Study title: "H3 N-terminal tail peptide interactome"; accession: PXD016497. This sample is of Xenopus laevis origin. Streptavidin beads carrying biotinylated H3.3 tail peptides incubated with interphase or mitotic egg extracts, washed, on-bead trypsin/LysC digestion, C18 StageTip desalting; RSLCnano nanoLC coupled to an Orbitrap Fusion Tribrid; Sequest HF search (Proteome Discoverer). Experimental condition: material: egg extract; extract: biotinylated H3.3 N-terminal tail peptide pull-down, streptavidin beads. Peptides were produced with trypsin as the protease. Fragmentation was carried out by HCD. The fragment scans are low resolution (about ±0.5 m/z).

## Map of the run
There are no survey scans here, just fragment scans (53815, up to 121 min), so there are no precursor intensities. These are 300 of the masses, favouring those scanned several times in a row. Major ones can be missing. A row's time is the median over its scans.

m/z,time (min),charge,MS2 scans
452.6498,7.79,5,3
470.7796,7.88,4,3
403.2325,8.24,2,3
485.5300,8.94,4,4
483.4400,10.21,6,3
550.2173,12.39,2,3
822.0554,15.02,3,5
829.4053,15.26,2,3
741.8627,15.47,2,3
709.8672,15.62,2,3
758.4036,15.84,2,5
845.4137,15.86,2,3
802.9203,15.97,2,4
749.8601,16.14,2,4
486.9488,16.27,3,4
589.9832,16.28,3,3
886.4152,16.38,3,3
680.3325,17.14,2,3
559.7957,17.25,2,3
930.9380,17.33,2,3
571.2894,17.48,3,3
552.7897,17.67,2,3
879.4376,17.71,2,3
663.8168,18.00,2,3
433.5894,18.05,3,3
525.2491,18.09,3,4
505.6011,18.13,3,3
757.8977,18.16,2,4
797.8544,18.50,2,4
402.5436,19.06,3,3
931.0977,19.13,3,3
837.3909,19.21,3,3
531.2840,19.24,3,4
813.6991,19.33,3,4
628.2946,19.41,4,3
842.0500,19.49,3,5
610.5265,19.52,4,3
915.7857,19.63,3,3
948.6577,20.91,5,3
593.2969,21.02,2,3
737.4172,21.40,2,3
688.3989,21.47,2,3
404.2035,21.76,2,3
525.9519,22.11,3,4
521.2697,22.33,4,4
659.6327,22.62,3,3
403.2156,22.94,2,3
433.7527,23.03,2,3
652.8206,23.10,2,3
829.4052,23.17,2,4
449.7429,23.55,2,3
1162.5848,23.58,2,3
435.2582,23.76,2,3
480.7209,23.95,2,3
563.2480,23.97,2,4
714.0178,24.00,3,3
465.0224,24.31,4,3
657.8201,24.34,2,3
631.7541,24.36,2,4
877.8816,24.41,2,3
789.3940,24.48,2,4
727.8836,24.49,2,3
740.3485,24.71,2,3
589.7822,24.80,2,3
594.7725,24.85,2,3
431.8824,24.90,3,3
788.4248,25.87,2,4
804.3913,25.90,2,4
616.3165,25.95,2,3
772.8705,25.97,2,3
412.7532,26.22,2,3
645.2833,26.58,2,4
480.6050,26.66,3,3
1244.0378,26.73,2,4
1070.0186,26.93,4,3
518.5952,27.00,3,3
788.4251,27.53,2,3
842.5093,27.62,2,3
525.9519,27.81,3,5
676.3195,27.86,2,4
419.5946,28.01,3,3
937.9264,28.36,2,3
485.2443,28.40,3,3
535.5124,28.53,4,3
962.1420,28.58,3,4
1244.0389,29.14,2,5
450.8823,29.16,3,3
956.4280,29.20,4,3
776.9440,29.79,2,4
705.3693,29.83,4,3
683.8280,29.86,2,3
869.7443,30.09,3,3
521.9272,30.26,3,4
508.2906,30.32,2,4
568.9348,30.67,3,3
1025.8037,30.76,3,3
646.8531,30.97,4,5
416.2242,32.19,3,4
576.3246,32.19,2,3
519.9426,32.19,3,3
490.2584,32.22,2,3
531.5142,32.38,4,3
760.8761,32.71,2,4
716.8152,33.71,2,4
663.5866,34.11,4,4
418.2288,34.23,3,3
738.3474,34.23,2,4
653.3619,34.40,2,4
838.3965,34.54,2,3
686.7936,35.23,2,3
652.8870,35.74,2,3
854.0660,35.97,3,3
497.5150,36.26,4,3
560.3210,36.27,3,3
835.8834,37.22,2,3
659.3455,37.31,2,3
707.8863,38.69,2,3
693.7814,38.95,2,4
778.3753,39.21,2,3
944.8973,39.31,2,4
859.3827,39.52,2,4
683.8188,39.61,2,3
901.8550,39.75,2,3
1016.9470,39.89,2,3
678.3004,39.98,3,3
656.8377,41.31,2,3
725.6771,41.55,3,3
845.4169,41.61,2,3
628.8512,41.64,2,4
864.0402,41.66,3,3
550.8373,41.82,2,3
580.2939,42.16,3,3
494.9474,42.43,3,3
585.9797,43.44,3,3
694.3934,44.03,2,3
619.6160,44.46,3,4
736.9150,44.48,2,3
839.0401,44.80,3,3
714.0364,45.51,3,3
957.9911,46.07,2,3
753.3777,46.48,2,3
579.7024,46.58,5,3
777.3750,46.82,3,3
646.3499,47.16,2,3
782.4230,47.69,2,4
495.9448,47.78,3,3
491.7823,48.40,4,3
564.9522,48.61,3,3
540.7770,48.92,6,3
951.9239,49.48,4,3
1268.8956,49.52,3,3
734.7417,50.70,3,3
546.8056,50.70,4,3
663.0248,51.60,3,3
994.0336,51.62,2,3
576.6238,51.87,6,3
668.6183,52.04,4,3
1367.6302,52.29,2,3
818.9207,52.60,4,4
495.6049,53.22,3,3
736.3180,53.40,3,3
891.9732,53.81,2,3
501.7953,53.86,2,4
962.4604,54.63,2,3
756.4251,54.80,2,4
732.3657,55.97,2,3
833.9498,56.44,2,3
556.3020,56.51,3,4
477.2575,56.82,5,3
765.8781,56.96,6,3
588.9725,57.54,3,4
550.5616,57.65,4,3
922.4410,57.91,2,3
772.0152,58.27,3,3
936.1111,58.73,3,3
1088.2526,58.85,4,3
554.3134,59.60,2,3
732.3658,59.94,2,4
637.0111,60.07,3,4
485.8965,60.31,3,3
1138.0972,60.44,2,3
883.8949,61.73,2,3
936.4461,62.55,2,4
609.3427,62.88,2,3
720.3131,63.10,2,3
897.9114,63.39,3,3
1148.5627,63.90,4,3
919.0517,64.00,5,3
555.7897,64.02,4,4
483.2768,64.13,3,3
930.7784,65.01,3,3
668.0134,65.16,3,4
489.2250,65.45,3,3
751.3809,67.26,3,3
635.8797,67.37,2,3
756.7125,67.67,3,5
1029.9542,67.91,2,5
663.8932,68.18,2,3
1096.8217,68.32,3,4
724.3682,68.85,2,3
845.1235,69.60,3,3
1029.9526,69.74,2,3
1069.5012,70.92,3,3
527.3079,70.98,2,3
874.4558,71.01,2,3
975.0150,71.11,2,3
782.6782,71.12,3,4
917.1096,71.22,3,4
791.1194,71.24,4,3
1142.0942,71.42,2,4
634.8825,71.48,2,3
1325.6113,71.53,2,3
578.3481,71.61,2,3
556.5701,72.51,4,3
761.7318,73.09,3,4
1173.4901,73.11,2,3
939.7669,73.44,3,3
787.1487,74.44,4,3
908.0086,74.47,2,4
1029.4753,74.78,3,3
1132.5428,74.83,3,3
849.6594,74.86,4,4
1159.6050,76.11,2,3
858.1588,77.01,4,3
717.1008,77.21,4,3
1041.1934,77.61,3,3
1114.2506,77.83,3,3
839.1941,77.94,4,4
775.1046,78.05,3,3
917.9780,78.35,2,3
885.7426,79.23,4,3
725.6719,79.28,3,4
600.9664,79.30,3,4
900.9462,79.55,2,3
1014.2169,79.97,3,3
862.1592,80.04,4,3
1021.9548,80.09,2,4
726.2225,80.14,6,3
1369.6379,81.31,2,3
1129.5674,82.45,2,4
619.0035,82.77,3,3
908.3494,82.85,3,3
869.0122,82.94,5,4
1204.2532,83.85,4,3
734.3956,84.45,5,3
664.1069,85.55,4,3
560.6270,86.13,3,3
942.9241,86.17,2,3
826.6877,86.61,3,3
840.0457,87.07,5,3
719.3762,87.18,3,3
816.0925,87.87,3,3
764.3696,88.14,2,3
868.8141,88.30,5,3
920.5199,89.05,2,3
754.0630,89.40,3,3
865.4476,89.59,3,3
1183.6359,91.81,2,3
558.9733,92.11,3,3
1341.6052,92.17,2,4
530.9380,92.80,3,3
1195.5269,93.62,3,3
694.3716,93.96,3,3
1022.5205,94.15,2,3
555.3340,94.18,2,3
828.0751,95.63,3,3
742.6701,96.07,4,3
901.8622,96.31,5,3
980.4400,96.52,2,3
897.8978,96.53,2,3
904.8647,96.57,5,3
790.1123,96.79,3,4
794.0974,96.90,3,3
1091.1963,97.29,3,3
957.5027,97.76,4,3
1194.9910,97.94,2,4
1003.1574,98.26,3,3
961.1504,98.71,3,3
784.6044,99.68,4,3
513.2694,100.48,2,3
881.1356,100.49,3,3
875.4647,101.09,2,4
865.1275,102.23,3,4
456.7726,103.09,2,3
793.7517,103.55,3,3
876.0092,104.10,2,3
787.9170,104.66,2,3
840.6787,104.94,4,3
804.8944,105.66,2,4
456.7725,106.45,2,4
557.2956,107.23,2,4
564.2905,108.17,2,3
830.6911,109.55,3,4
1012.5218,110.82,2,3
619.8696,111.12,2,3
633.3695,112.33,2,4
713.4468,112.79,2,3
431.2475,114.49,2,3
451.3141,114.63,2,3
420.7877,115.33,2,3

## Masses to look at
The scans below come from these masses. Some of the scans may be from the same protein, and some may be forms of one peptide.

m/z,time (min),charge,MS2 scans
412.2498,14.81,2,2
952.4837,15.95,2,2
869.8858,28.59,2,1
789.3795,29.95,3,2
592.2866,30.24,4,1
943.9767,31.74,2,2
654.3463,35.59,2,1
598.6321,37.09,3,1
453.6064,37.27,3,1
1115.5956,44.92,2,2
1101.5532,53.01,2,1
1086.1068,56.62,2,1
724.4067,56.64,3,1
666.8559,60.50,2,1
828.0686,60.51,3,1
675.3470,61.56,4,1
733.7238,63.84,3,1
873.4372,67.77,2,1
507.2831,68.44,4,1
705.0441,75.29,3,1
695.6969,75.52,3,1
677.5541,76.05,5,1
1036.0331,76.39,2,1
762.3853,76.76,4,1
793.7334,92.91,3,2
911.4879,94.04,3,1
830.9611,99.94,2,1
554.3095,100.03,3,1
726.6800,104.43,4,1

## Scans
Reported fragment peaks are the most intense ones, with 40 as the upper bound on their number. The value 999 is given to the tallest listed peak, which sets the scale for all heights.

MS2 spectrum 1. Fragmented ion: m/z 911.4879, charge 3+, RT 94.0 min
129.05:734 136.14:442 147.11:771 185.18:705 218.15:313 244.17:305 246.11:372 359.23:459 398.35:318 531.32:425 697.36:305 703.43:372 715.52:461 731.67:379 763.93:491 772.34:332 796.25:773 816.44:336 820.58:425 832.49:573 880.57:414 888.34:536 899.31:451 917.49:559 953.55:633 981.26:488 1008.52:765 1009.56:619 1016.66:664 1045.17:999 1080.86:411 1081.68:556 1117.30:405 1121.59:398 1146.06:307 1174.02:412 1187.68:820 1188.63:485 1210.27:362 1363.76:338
Hits:
1. AGADEEKAETARLSSFIGAIAIGDLVK (90%)
Fragment ions: 129.05 -> b2, 147.11 -> y1, 246.11 -> y2, 359.23 -> y3, 531.32 -> y5, 715.52 -> y7 or b14^2+, 763.93 -> y22^3+, 772.34 -> b8, 832.49 -> b16^2+, 917.49 -> b18^2+, 981.26 -> y19^2+, 1016.66 -> y20^2+, 1045.17 -> b21^2+, 1080.86 -> y21^2+, 1187.68 -> b24^2+

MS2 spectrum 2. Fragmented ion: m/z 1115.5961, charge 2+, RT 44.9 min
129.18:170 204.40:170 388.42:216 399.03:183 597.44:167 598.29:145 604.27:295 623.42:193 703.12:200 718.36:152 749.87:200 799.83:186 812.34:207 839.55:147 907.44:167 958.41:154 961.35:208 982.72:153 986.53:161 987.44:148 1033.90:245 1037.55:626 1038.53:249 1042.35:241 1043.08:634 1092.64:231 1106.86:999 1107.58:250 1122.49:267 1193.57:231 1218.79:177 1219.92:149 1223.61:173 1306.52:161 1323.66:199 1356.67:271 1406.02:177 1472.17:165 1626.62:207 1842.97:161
Hits:
1. RIENANILIANTGMDTDKIK (90%)
Fragment ions: 129.18 -> a1 or y1-H2O, 388.42 -> y3, 399.03 -> b3, 597.44 -> y11^2+, 604.27 -> y5, 907.44 -> y8 or b8-NH3, 1037.55 -> b9, 1038.53 -> b9 isotope, 1106.86 -> precursor-H2O^2+, 1122.49 -> y10, 1193.57 -> y11, 1306.52 -> y12, 1323.66 -> b12, 1626.62 -> b15, 1842.97 -> b17

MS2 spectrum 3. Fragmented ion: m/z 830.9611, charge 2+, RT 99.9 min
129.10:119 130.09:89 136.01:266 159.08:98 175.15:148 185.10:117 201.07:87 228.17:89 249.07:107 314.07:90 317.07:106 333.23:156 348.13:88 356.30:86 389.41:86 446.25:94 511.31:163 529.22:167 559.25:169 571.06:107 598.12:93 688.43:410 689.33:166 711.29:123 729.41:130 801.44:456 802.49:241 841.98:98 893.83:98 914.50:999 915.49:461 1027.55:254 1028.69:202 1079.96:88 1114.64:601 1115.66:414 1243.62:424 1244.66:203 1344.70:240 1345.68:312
Hits:
1. GTGTTESILIEILASR (99%)
Fragment ions: 159.08 -> b2, 175.15 -> y1, 317.07 -> b4, 333.23 -> y3, 446.25 -> y4, 529.22 -> b6-H2O, 559.25 -> y5, 688.43 -> y6, 689.33 -> y6 isotope, 801.44 -> y7, 802.49 -> y7 isotope, 914.50 -> y8, 915.49 -> y8 isotope, 1027.55 -> y9, 1028.69 -> y9 isotope, 1114.64 -> y10, 1115.66 -> y10 isotope, 1243.62 -> y11, 1244.66 -> y11 isotope, 1344.70 -> y12

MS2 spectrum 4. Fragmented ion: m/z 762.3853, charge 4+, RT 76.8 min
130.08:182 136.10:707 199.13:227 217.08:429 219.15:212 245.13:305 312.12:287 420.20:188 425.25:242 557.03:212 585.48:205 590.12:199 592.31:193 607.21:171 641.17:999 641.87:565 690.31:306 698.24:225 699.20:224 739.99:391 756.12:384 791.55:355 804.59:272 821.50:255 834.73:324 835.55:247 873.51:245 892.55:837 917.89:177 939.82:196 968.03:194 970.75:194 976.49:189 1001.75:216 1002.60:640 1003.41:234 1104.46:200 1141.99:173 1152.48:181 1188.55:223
Hits:
1. MLPTIIADNAGYDSADLVSQLRAAHSEGK selected as M+3 (95%)
2. MLPTIIADN[+0.9840]AGYDSADLVSQLRAAHSEGK selected as M+2 (5%)
Either deamidation, or the instrument picked a heavier isotope.
Fragment ions (first sequence): 130.08 -> y1-NH3, 136.10 -> imm Y, 217.08 -> a2, 245.13 -> b2, 420.20 -> y4, 425.25 -> b4-H2O, 557.03 -> y5 or y16^3+, 592.31 -> y11^2+, 641.87 -> y12^2+, 698.24 -> y13^2+, 756.12 -> y14^2+, 791.55 -> y15^2+, 834.73 -> y16^2+, 892.55 -> y17^2+, 1002.60 -> y19^2+, 1152.48 -> y22^2+, 1188.55 -> y23^2+

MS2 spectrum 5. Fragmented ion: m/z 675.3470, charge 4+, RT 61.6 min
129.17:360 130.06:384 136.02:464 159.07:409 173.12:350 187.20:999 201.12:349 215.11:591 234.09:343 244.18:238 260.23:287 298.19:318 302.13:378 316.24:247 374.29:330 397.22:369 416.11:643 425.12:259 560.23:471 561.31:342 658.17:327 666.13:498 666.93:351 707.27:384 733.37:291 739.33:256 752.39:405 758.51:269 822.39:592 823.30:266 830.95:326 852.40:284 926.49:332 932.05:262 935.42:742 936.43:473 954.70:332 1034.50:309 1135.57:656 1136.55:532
Hits: no confident match

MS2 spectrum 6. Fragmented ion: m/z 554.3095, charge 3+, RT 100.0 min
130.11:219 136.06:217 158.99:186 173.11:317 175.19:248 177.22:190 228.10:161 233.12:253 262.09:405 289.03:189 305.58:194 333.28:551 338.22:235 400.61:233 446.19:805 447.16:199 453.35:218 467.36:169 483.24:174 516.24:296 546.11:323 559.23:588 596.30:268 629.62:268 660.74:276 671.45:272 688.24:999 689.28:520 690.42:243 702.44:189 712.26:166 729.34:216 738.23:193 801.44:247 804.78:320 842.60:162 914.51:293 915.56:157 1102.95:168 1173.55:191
Same neutral mass as scan 3, at another charge and at about the same time. Recurring here: scan 3's b2, y1, y3, y4, y5, y6, y7 and y8.
Hits:
1. GTGTTESILIEILASR (99%)
Fragment ions: 158.99 -> b2, 175.19 -> y1, 262.09 -> y2, 289.03 -> a4, 333.28 -> y3, 446.19 -> y4, 447.16 -> y4 isotope, 559.23 -> y5, 688.24 -> y6, 689.28 -> y6 isotope, 729.34 -> b8-H2O, 801.44 -> y7, 914.51 -> y8, 915.56 -> y8 isotope

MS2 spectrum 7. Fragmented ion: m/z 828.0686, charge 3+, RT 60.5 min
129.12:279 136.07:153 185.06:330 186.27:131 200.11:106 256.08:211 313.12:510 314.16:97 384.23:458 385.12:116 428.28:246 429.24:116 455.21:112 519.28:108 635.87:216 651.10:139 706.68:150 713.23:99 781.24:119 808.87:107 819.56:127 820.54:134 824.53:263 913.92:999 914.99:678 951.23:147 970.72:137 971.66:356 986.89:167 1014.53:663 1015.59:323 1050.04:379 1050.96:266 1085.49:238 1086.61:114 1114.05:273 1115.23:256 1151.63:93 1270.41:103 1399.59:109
Hits:
1. [+42.0106]-AAAGAASNPGGGPEMVRGQAFDVGPR (90%)
Fragment ions: 185.06 -> b2, 256.08 -> b3, 313.12 -> b4, 384.23 -> b5, 385.12 -> b5 isotope, 428.28 -> y4, 455.21 -> b6, 808.87 -> y15^2+, 913.92 -> y18^2+, 970.72 -> b21^2+ or y19^2+, 1014.53 -> y20^2+, 1050.04 -> y21^2+, 1085.49 -> y22^2+ or y10-NH3, 1114.05 -> y23^2+

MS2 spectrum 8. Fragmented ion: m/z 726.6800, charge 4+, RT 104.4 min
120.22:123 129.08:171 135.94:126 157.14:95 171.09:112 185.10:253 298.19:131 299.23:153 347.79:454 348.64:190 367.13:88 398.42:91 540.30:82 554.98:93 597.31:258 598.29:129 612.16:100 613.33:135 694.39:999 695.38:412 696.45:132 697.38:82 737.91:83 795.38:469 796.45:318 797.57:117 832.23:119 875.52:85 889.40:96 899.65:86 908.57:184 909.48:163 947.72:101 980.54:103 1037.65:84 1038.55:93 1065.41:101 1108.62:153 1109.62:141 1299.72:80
Hits:
1. IALASLKPSVQPTVSLGGFEITPPVILR (90%)
Fragment ions: 157.14 -> a2 or y1-H2O, 185.10 -> b2, 298.19 -> b3, 299.23 -> y5^2+, 347.79 -> y6^2+, 398.42 -> y7^2+, 554.98 -> b11^2+, 597.31 -> y5, 598.29 -> y5 isotope, 694.39 -> y6, 695.38 -> y6 isotope, 737.91 -> b15-H2O^2+, 795.38 -> y7, 832.23 -> b17^2+, 908.57 -> y8, 980.54 -> b10, 1037.65 -> y9, 1108.62 -> b11, 1299.72 -> b26-H2O^2+

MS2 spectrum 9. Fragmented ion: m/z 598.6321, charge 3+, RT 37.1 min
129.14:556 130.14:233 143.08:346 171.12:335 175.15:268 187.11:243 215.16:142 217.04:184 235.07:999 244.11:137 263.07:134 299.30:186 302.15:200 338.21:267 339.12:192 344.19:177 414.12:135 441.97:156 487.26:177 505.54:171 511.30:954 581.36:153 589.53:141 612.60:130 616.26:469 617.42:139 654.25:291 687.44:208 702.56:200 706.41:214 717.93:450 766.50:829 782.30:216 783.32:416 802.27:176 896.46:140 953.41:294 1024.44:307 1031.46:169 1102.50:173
Hits:
1. DFPGFKANDDAEALRK (99%)
Fragment ions: 129.14 -> y1-H2O, 235.07 -> a2, 244.11 -> y4^2+, 263.07 -> b2, 344.19 -> y6^2+, 487.26 -> y4, 511.30 -> y14^3+, 616.26 -> y5, 617.42 -> y5 isotope, 654.25 -> b12^2+, 687.44 -> y6, 717.93 -> y13^2+, 766.50 -> y14^2+, 802.27 -> y7, 1031.46 -> y9, 1102.50 -> y10

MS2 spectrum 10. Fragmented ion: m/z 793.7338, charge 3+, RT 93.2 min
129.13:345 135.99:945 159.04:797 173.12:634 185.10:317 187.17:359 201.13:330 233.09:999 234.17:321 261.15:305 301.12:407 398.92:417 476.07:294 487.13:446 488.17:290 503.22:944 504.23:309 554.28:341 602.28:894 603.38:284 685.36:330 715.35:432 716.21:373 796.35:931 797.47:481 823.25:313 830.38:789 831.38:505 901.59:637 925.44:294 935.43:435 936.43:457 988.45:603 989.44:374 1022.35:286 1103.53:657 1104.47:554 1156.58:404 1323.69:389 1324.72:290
Hits:
1. M[+15.9949]LPTIIADNAGYDSADLVSQLR (90%)
Fragment ions: 135.99 -> imm Y, 233.09 -> a2, 261.15 -> b2, 503.22 -> y4, 504.23 -> y4 isotope, 554.28 -> b5-H2O, 602.28 -> y5, 603.38 -> y5 isotope, 685.36 -> b6, 715.35 -> y6, 830.38 -> y7, 831.38 -> y7 isotope, 901.59 -> y8, 988.45 -> y9, 989.44 -> y9 isotope, 1103.53 -> y10, 1104.47 -> y10 isotope, 1323.69 -> y12, 1324.72 -> y12 isotope

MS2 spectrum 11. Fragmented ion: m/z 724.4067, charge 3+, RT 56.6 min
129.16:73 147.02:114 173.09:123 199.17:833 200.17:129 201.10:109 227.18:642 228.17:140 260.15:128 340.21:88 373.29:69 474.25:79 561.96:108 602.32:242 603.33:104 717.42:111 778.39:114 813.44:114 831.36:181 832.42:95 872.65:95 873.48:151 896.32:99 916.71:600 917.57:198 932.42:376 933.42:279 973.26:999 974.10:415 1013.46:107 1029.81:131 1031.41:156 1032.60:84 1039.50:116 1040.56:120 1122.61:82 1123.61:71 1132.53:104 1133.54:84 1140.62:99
Hits:
1. ILLSGGRDGAVTVTNDGATILK (99%)
Fragment ions: 129.16 -> y1-H2O, 147.02 -> y1, 199.17 -> a2, 227.18 -> b2, 260.15 -> y2, 340.21 -> b3, 373.29 -> y3, 474.25 -> y4, 561.96 -> b12-H2O^2+, 602.32 -> y6, 603.33 -> y6 isotope, 717.42 -> y7, 831.36 -> y8, 832.42 -> y8 isotope, 916.71 -> y19^2+, 932.42 -> y9, 933.42 -> y9 isotope, 973.26 -> y20^2+, 1013.46 -> y10-H2O or b21^2+, 1029.81 -> y21^2+, 1031.41 -> y10, 1032.60 -> y10 isotope, 1039.50 -> b11, 1132.53 -> y11, 1133.54 -> y11 isotope, 1140.62 -> b12

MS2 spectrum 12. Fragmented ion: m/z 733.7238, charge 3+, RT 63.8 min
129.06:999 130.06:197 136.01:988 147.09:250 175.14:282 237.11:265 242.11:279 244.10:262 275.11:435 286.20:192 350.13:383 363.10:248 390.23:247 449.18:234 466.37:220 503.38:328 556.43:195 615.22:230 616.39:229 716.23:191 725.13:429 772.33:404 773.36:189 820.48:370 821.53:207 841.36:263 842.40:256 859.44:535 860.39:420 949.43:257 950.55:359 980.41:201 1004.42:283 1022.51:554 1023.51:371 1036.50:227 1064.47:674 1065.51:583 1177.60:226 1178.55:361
Hits:
1. KLGGSLTDSYLDEGFLLDKK (99%)
Fragment ions: 129.06 -> y1-H2O, 136.01 -> imm Y, 147.09 -> y1, 242.11 -> b2, 275.11 -> y2, 390.23 -> y3, 503.38 -> y4, 556.43 -> b6, 616.39 -> y5, 772.33 -> b8, 773.36 -> b8 isotope, 820.48 -> y7, 821.53 -> y7 isotope, 841.36 -> b9-H2O, 859.44 -> b9, 949.43 -> y8, 1004.42 -> b10-H2O, 1022.51 -> b10, 1023.51 -> b10 isotope, 1036.50 -> y19^2+, 1064.47 -> y9, 1177.60 -> y10

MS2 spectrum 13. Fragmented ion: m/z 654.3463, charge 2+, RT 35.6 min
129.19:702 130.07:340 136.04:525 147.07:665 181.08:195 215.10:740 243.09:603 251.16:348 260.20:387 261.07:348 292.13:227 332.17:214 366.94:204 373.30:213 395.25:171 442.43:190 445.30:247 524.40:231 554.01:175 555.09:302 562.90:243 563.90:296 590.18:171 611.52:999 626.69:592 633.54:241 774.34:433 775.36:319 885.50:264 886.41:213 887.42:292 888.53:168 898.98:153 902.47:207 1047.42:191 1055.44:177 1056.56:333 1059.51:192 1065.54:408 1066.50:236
Hits:
1. LEYQTEVLANK (99%)
Fragment ions: 136.04 -> imm Y, 147.07 -> y1, 215.10 -> a2, 243.09 -> b2, 332.17 -> y3, 445.30 -> y4, 524.40 -> y9-H2O^2+, 774.34 -> y7, 885.50 -> y8-NH3, 902.47 -> y8, 1047.42 -> b9, 1065.54 -> y9, 1066.50 -> y9 isotope

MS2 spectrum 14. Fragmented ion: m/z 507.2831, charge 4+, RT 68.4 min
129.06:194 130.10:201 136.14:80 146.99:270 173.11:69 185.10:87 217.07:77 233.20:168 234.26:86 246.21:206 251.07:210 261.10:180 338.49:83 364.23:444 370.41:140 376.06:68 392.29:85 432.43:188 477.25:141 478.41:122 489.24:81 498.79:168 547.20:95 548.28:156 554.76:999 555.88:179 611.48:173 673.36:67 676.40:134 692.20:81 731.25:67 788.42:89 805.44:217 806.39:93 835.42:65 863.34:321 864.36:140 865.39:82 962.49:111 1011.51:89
Hits:
1. LHLIAQELPFDRFAEVK (99%)
Fragment ions: 129.06 -> y1-H2O, 130.10 -> y1-NH3, 146.99 -> y1, 246.21 -> y2, 251.07 -> b2, 364.23 -> b3, 370.41 -> y9^3+, 477.25 -> b4, 548.28 -> b5, 554.76 -> y9^2+, 611.48 -> y10^2+, 676.40 -> b6, 788.42 -> b7-NH3, 805.44 -> b7, 806.39 -> b7 isotope, 864.36 -> y7, 865.39 -> y7 isotope, 1011.51 -> y8

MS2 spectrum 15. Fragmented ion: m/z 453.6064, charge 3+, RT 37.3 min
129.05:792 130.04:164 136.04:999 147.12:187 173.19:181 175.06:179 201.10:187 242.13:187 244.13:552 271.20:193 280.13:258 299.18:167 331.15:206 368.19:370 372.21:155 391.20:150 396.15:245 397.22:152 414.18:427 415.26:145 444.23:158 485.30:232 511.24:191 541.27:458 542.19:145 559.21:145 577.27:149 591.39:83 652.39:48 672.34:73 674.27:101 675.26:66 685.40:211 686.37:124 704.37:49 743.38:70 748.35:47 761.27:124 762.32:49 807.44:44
Hits:
1. KGLDPYSILKPK (99%)
Fragment ions: 129.05 -> y1-H2O, 136.04 -> imm Y, 147.12 -> y1, 244.13 -> y2, 271.20 -> a3, 299.18 -> b3, 372.21 -> y3, 396.15 -> b4-H2O, 414.18 -> b4, 415.26 -> b4 isotope, 485.30 -> y4, 511.24 -> b5, 674.27 -> b6, 685.40 -> y6, 686.37 -> y6 isotope, 743.38 -> b7-H2O, 761.27 -> b7, 762.32 -> b7 isotope

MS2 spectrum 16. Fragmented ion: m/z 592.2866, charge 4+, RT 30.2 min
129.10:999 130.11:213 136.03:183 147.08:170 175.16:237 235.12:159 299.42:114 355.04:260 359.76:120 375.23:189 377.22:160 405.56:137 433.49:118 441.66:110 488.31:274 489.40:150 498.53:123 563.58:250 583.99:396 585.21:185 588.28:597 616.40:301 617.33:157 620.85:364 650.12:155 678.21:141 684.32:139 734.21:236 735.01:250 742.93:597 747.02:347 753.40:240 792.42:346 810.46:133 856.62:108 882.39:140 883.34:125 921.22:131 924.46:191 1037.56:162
Hits:
1. KEYSFKVEDDENEHQLSLR (99%)
Fragment ions: 136.03 -> imm Y, 175.16 -> y1, 375.23 -> y3, 377.22 -> y6^2+, 441.66 -> b7^2+ or y7^2+, 488.31 -> y4, 563.58 -> y9^2+ or b9^2+, 616.40 -> y5, 617.33 -> y5 isotope, 620.85 -> y10^2+, 678.21 -> y11^2+, 742.93 -> y12^2+ or b12^2+, 747.02 -> y18^3+, 753.40 -> y6, 792.42 -> y13^2+, 856.62 -> y14^2+, 882.39 -> y7 or b7

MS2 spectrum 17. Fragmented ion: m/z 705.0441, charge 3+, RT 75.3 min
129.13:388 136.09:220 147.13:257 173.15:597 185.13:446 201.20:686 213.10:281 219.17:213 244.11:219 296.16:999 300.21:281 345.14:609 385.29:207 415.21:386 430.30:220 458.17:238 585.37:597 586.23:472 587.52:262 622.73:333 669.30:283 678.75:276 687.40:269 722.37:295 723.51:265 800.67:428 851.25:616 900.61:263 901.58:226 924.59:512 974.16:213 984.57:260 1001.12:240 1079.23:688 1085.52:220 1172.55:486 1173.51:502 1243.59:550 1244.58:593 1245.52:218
Hits:
1. LSLVTGGEIASTFDHPELVK (99%)
Fragment ions: 129.13 -> y1-H2O, 147.13 -> y1, 173.15 -> a2, 201.20 -> b2, 296.16 -> b3-H2O, 385.29 -> a4, 415.21 -> y11^3+, 585.37 -> y5, 622.73 -> y11^2+, 678.75 -> y12^2+, 687.40 -> b14-H2O^2+, 722.37 -> y6, 800.67 -> y15^2+, 851.25 -> y16^2+, 900.61 -> y17^2+, 984.57 -> y8, 1085.52 -> y9, 1172.55 -> y10, 1243.59 -> y11

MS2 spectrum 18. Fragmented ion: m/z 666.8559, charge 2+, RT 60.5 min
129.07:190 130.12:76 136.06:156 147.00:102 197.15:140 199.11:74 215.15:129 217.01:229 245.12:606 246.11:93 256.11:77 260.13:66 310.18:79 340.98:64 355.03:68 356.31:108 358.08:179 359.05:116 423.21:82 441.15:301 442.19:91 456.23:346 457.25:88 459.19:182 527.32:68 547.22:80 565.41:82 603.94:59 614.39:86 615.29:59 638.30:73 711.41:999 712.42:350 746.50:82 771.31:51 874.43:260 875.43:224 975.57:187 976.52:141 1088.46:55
Hits:
1. DELTYPSAPVLK (99%)
Fragment ions: 129.07 -> y1-H2O, 136.06 -> imm Y, 147.00 -> y1, 217.01 -> a2, 245.12 -> b2, 260.13 -> y2, 356.31 -> y7^2+, 358.08 -> b3, 441.15 -> b4-H2O, 442.19 -> b4-H2O isotope, 456.23 -> y4, 457.25 -> y4 isotope, 459.19 -> b4, 527.32 -> y5, 614.39 -> y6, 711.41 -> y7, 712.42 -> y7 isotope, 874.43 -> y8, 975.57 -> y9, 976.52 -> y9 isotope, 1088.46 -> y10

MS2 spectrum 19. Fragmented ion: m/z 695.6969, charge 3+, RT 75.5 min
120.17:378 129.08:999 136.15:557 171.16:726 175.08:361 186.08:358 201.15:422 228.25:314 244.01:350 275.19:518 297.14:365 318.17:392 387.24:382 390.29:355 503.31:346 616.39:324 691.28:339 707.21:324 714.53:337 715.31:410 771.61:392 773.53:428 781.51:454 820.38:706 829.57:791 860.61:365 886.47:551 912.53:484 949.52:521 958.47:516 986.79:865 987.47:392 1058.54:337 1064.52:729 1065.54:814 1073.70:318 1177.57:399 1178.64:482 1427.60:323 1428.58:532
Hits:
1. LGGSLTESYLDEGFLLDKK (99%)
Fragment ions: 120.17 -> imm F, 129.08 -> y1-H2O, 136.15 -> imm Y, 171.16 -> b2, 228.25 -> b3, 275.19 -> y2, 297.14 -> b4-H2O, 390.29 -> y3, 503.31 -> y4, 616.39 -> y5, 714.53 -> y12^2+, 820.38 -> y7, 829.57 -> y14^2+, 949.52 -> y8, 958.47 -> y17^2+, 986.79 -> y18^2+, 1064.52 -> y9, 1177.57 -> y10, 1427.60 -> y12

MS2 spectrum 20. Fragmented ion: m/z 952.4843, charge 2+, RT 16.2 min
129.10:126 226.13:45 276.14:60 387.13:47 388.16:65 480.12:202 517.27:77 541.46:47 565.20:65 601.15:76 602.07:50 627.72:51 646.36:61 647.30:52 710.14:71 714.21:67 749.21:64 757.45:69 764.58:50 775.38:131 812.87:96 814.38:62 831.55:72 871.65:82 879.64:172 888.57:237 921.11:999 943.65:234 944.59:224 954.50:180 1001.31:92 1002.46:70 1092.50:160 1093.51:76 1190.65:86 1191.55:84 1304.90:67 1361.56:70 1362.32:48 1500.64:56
Hits:
1. KNNEDLSTVKEELQEK (99%)
Fragment ions: 129.10 -> y1-H2O, 226.13 -> b2-NH3, 276.14 -> y2, 387.13 -> y3-NH3, 517.27 -> y4, 565.20 -> b10^2+, 601.15 -> b5, 646.36 -> y5, 710.14 -> y12^2+, 714.21 -> b6, 757.45 -> y6-H2O, 775.38 -> y6, 831.55 -> y14^2+, 879.64 -> b15^2+ or y15-H2O^2+, 888.57 -> y15^2+, 943.65 -> precursor-H2O^2+, 1001.31 -> b9, 1190.65 -> y10, 1500.64 -> b13

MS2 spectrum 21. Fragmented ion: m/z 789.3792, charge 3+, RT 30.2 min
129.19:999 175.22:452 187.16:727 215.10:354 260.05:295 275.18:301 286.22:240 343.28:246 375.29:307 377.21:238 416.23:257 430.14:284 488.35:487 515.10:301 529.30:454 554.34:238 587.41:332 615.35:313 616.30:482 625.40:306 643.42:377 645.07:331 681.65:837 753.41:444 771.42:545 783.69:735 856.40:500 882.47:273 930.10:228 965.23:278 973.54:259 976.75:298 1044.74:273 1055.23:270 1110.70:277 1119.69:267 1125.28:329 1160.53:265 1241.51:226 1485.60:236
Same neutral mass as scan 16, at another charge and at about the same time. Recurring here: scan 16's y1, y3, y4, y5, y6, y6^2+ and y14^2+.
Hits:
1. KEYSFKVEDDENEHQLSLR (99%)
Fragment ions: 175.22 -> y1, 375.29 -> y3, 377.21 -> y6^2+, 488.35 -> y4, 554.34 -> y9-H2O^2+, 616.30 -> y5, 753.41 -> y6, 783.69 -> precursor-H2O^3+, 856.40 -> y14^2+, 882.47 -> y7 or b7, 930.10 -> y15^2+, 973.54 -> y16^2+, 1055.23 -> y17^2+, 1110.70 -> y18-H2O^2+, 1119.69 -> y18^2+, 1241.51 -> b10

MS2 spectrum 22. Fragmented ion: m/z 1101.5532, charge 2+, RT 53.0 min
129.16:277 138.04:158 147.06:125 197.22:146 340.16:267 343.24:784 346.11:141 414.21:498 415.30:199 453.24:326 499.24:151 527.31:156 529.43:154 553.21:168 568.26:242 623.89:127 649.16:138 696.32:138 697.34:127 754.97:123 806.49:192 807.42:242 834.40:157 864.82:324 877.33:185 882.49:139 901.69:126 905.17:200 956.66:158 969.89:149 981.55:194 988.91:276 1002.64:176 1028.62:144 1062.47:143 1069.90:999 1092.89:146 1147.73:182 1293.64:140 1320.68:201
Hits:
1. TTHIDKWYQQMLQDPAVK (99%)
Fragment ions: 129.16 -> y1-H2O, 147.06 -> y1, 340.16 -> b3, 414.21 -> y4, 453.24 -> b4, 529.43 -> y5, 568.26 -> b5, 696.32 -> b6, 882.49 -> b7, 1028.62 -> b17^2+ or b8-NH3, 1320.68 -> y11

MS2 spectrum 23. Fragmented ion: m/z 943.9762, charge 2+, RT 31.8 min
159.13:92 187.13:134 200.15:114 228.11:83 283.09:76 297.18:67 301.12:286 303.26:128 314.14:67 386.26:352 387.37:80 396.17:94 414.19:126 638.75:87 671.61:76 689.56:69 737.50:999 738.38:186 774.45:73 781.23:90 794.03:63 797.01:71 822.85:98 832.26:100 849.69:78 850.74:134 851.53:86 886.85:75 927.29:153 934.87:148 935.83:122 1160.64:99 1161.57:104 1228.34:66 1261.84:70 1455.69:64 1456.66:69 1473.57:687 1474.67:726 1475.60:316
Hits:
1. SVGGIPTDEEQATGLERK (99%)
Fragment ions: 159.13 -> a2, 187.13 -> b2, 283.09 -> b4-H2O, 301.12 -> b4, 303.26 -> y2, 386.26 -> a5, 396.17 -> b5-H2O, 414.19 -> b5, 638.75 -> y11^2+, 737.50 -> y13^2+, 774.45 -> y7, 794.03 -> y14^2+, 822.85 -> y15^2+, 850.74 -> y16^2+, 934.87 -> precursor-H2O^2+, 1160.64 -> y10, 1456.66 -> y13-NH3, 1473.57 -> y13, 1474.67 -> y13 isotope

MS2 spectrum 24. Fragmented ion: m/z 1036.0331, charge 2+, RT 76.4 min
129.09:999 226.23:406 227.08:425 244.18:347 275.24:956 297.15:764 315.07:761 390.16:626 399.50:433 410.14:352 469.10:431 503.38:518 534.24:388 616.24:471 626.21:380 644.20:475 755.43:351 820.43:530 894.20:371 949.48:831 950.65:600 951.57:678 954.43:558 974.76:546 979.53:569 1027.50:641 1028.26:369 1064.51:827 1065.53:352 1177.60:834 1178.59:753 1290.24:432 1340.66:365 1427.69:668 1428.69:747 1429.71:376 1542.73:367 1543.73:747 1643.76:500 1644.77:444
Compared with scan 12, this peptide measures about 128.10 Da lighter. Recurring here: that scan's y2, y3, y4, y7, y8, y9 and y10. Moved by the same mass: that scan's b8 to 644.20 (b7 here).
Hits:
1. LGGSLTDSYLDEGFLLDKK (99%)
Fragment ions: 129.09 -> y1-H2O, 275.24 -> y2, 297.15 -> b4-H2O, 315.07 -> b4, 390.16 -> y3, 410.14 -> b5-H2O, 503.38 -> y4, 616.24 -> y5 or a7, 626.21 -> b7-H2O, 644.20 -> b7, 820.43 -> y7, 949.48 -> y8, 950.65 -> y8 isotope, 979.53 -> y18^2+, 1064.51 -> y9, 1065.53 -> y9 isotope, 1177.60 -> y10, 1178.59 -> y10 isotope, 1340.66 -> y11, 1427.69 -> y12, 1428.69 -> y12 isotope, 1542.73 -> y13, 1643.76 -> y14, 1644.77 -> y14 isotope

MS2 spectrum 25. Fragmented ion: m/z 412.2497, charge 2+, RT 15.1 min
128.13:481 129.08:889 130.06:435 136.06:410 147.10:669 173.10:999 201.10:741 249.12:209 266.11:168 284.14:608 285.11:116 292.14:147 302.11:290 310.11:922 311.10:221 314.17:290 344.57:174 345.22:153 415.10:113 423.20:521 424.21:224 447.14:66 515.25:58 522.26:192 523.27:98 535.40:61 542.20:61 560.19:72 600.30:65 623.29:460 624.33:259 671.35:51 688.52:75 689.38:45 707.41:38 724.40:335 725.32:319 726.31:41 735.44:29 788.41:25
Hits:
1. VTTVLYK (98%)
Fragment ions: 129.08 -> y1-H2O, 136.06 -> imm Y, 147.10 -> y1, 173.10 -> a2, 201.10 -> b2, 284.14 -> b3-H2O, 292.14 -> y2-H2O, 302.11 -> b3, 310.11 -> y2, 423.20 -> y3, 522.26 -> y4, 623.29 -> y5, 707.41 -> y6-NH3, 724.40 -> y6

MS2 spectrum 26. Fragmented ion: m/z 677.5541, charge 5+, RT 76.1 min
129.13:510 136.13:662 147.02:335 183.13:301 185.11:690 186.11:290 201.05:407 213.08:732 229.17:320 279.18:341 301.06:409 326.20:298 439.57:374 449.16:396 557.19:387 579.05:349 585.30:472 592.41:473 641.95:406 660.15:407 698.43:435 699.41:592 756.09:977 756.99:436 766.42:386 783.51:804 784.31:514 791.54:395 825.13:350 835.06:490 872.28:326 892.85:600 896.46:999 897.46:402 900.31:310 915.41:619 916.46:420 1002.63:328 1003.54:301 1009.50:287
Hits:
1. ALRMLPTIIADNAGYDSADLVSQLRAAHSEGK (99%)
Fragment ions: 136.13 -> imm Y, 147.02 -> y1, 185.11 -> b2, 557.19 -> y5, 585.30 -> b5, 592.41 -> y11^2+, 641.95 -> y12^2+, 699.41 -> y7, 783.51 -> b7, 784.31 -> b7 isotope, 791.54 -> y15^2+, 835.06 -> y16^2+, 892.85 -> y17^2+ or b17-H2O^2+, 896.46 -> b8, 897.46 -> b8 isotope, 1002.63 -> y19^2+, 1009.50 -> b9

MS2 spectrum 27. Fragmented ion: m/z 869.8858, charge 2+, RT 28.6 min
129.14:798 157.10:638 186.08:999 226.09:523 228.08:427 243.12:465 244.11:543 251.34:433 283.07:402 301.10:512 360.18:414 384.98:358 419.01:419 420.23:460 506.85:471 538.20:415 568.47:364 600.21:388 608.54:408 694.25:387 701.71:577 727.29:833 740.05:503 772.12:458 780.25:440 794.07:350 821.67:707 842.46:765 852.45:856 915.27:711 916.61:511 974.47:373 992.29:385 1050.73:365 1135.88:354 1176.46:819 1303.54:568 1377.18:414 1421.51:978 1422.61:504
Hits:
1. ALDDTDRGAGGFGSTGQN (90%)
Fragment ions: 157.10 -> a2, 243.12 -> y2-H2O, 419.01 -> y4, 915.27 -> b9, 1176.46 -> b12, 1421.51 -> b15, 1422.61 -> b15 isotope

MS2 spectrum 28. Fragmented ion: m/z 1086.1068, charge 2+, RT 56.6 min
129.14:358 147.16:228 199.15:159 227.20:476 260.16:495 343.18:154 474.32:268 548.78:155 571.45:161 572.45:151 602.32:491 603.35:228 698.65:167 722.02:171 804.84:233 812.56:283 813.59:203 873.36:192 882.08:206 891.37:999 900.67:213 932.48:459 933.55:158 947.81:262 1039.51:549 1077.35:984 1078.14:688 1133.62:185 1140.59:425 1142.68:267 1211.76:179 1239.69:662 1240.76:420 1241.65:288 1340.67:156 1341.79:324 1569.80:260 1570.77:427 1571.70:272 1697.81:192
Same neutral mass as scan 11, in a different charge state and at about the same time. Shared peaks include scan 11's b2, b11, b12, y1, y2, y4, y6 and y9.
Hits:
1. ILLSGGRDGAVTVTNDGATILK (99%)
Fragment ions: 129.14 -> y1-H2O, 147.16 -> y1, 199.15 -> a2, 227.20 -> b2, 260.16 -> y2, 474.32 -> y4, 602.32 -> y6, 603.35 -> y6 isotope, 812.56 -> b8, 873.36 -> y18^2+, 932.48 -> y9, 933.55 -> y9 isotope, 1039.51 -> b11, 1077.35 -> precursor-H2O^2+, 1140.59 -> b12, 1211.76 -> a13, 1239.69 -> b13, 1240.76 -> b13 isotope, 1340.67 -> b14, 1569.80 -> b16, 1697.81 -> b18

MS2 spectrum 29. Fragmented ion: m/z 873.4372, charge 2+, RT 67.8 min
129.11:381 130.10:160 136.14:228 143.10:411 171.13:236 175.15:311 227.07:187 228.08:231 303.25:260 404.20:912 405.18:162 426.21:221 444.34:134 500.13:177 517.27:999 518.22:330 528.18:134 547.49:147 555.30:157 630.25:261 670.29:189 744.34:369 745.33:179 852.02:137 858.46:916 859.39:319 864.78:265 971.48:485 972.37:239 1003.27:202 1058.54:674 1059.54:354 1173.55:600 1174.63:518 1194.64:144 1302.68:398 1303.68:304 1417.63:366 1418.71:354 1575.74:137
Hits:
1. GLGTDEDSLNNILTQR (99%)
Fragment ions: 143.10 -> a2, 171.13 -> b2, 175.15 -> y1, 228.08 -> b3, 303.25 -> y2, 404.20 -> y3, 405.18 -> y3 isotope, 426.21 -> b5-H2O, 444.34 -> b5, 517.27 -> y4, 518.22 -> y4 isotope, 555.30 -> b6-H2O, 630.25 -> y5, 670.29 -> b7-H2O, 744.34 -> y6, 745.33 -> y6 isotope, 858.46 -> y7, 859.39 -> y7 isotope, 971.48 -> y8, 972.37 -> y8 isotope, 1058.54 -> y9, 1059.54 -> y9 isotope, 1173.55 -> y10, 1174.63 -> y10 isotope, 1302.68 -> y11, 1303.68 -> y11 isotope, 1417.63 -> y12, 1418.71 -> y12 isotope, 1575.74 -> y14

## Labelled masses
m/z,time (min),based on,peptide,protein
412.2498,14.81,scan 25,VTTVLYK,Glutathione S-transferase omega (Q6NRQ9)
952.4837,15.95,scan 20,KNNEDLSTVKEELQEK,Glutathione S-transferase omega (Q6NRQ9)
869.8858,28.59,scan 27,ALDDTDRGAGGFGSTGQN,Deoxyuridine 5'-triphosphate nucleotidohydrolase (A0A974DES1)
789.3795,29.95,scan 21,KEYSFKVEDDENEHQLSLR,npm1
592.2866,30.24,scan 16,KEYSFKVEDDENEHQLSLR,npm1
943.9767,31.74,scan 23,SVGGIPTDEEQATGLERK,cox5b.2.L
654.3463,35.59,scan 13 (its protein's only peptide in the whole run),LEYQTEVLANK,spdl1-a (rests on one peptide)
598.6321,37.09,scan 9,DFPGFKANDDAEALRK,Annexin (Q7ZY99)
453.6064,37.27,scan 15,KGLDPYSILKPK,cox5b.2.L
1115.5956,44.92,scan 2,RIENANILIANTGMDTDKIK,cct2.S
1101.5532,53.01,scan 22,TTHIDKWYQQMLQDPAVK,Glutathione S-transferase omega (Q6NRQ9)
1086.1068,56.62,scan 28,ILLSGGRDGAVTVTNDGATILK,cct2.S
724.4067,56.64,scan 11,ILLSGGRDGAVTVTNDGATILK,cct2.S
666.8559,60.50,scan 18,DELTYPSAPVLK,Deoxyuridine 5'-triphosphate nucleotidohydrolase (A0A974DES1)
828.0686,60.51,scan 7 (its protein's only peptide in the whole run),[+42.0106]-AAAGAASNPGGGPEMVRGQAFDVGPR,mapk1 (rests on one peptide)
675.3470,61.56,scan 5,unknown,-
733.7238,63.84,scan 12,KLGGSLTDSYLDEGFLLDKK,cct2.S
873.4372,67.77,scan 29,GLGTDEDSLNNILTQR,anxa3.L
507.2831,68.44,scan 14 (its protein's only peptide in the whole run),LHLIAQELPFDRFAEVK,Exocyst complex component 5 (A0A974C1Q0) (rests on one peptide)
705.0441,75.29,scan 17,LSLVTGGEIASTFDHPELVK,cct2.S
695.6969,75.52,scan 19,LGGSLTESYLDEGFLLDKK,a variant or close relative of cct2.S
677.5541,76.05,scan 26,ALRMLPTIIADNAGYDSADLVSQLRAAHSEGK,cct2.S
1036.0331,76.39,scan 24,LGGSLTDSYLDEGFLLDKK,cct2.S
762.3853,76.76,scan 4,MLPTIIADNAGYDSADLVSQLRAAHSEGK selected as M+3,cct2.S
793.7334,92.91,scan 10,M[+15.9949]LPTIIADNAGYDSADLVSQLR,cct2.S
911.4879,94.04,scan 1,AGADEEKAETARLSSFIGAIAIGDLVK,cct2.S
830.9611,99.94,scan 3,GTGTTESILIEILASR,anxa3.L
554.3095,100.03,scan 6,GTGTTESILIEILASR,anxa3.L
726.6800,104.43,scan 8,IALASLKPSVQPTVSLGGFEITPPVILR,npm1

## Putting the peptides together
- Scans 1, 2, 4, 10, 11, 12, 17, 19, 24, 26 and 28: 10 peptides of T-complex protein 1 subunit beta (cct2.S, Q8AVB7) or of its close relatives.
- Scans 3, 6 and 29: 2 peptides of Annexin (anxa3.L, Q6GQ58). These scans cover residues 33-48 and 105-120 of its 323 residues.
- Scans 8, 16 and 21: 2 peptides of Nucleophosmin (npm1, P07222). These scans cover residues 29-47 and 76-103 of its 299 residues.
- Scans 15 and 23: 2 peptides of Cytochrome c oxidase subunit 5B, mitochondrial (cox5b.2.L, Q6INN4). These scans cover residues 35-52 and 59-70 of its 131 residues.
- Scans 18 and 27: 2 peptides of Deoxyuridine 5'-triphosphate nucleotidohydrolase (XELAEV_18018228mg, A0A974DES1). These scans cover residues 60-71 and 191-208 of its 208 residues.
- Scans 20, 22 and 25: 3 peptides of Glutathione S-transferase omega (MGC82327, Q6NRQ9). These scans cover residues 122-128, 134-149 and 196-213 of its 241 residues.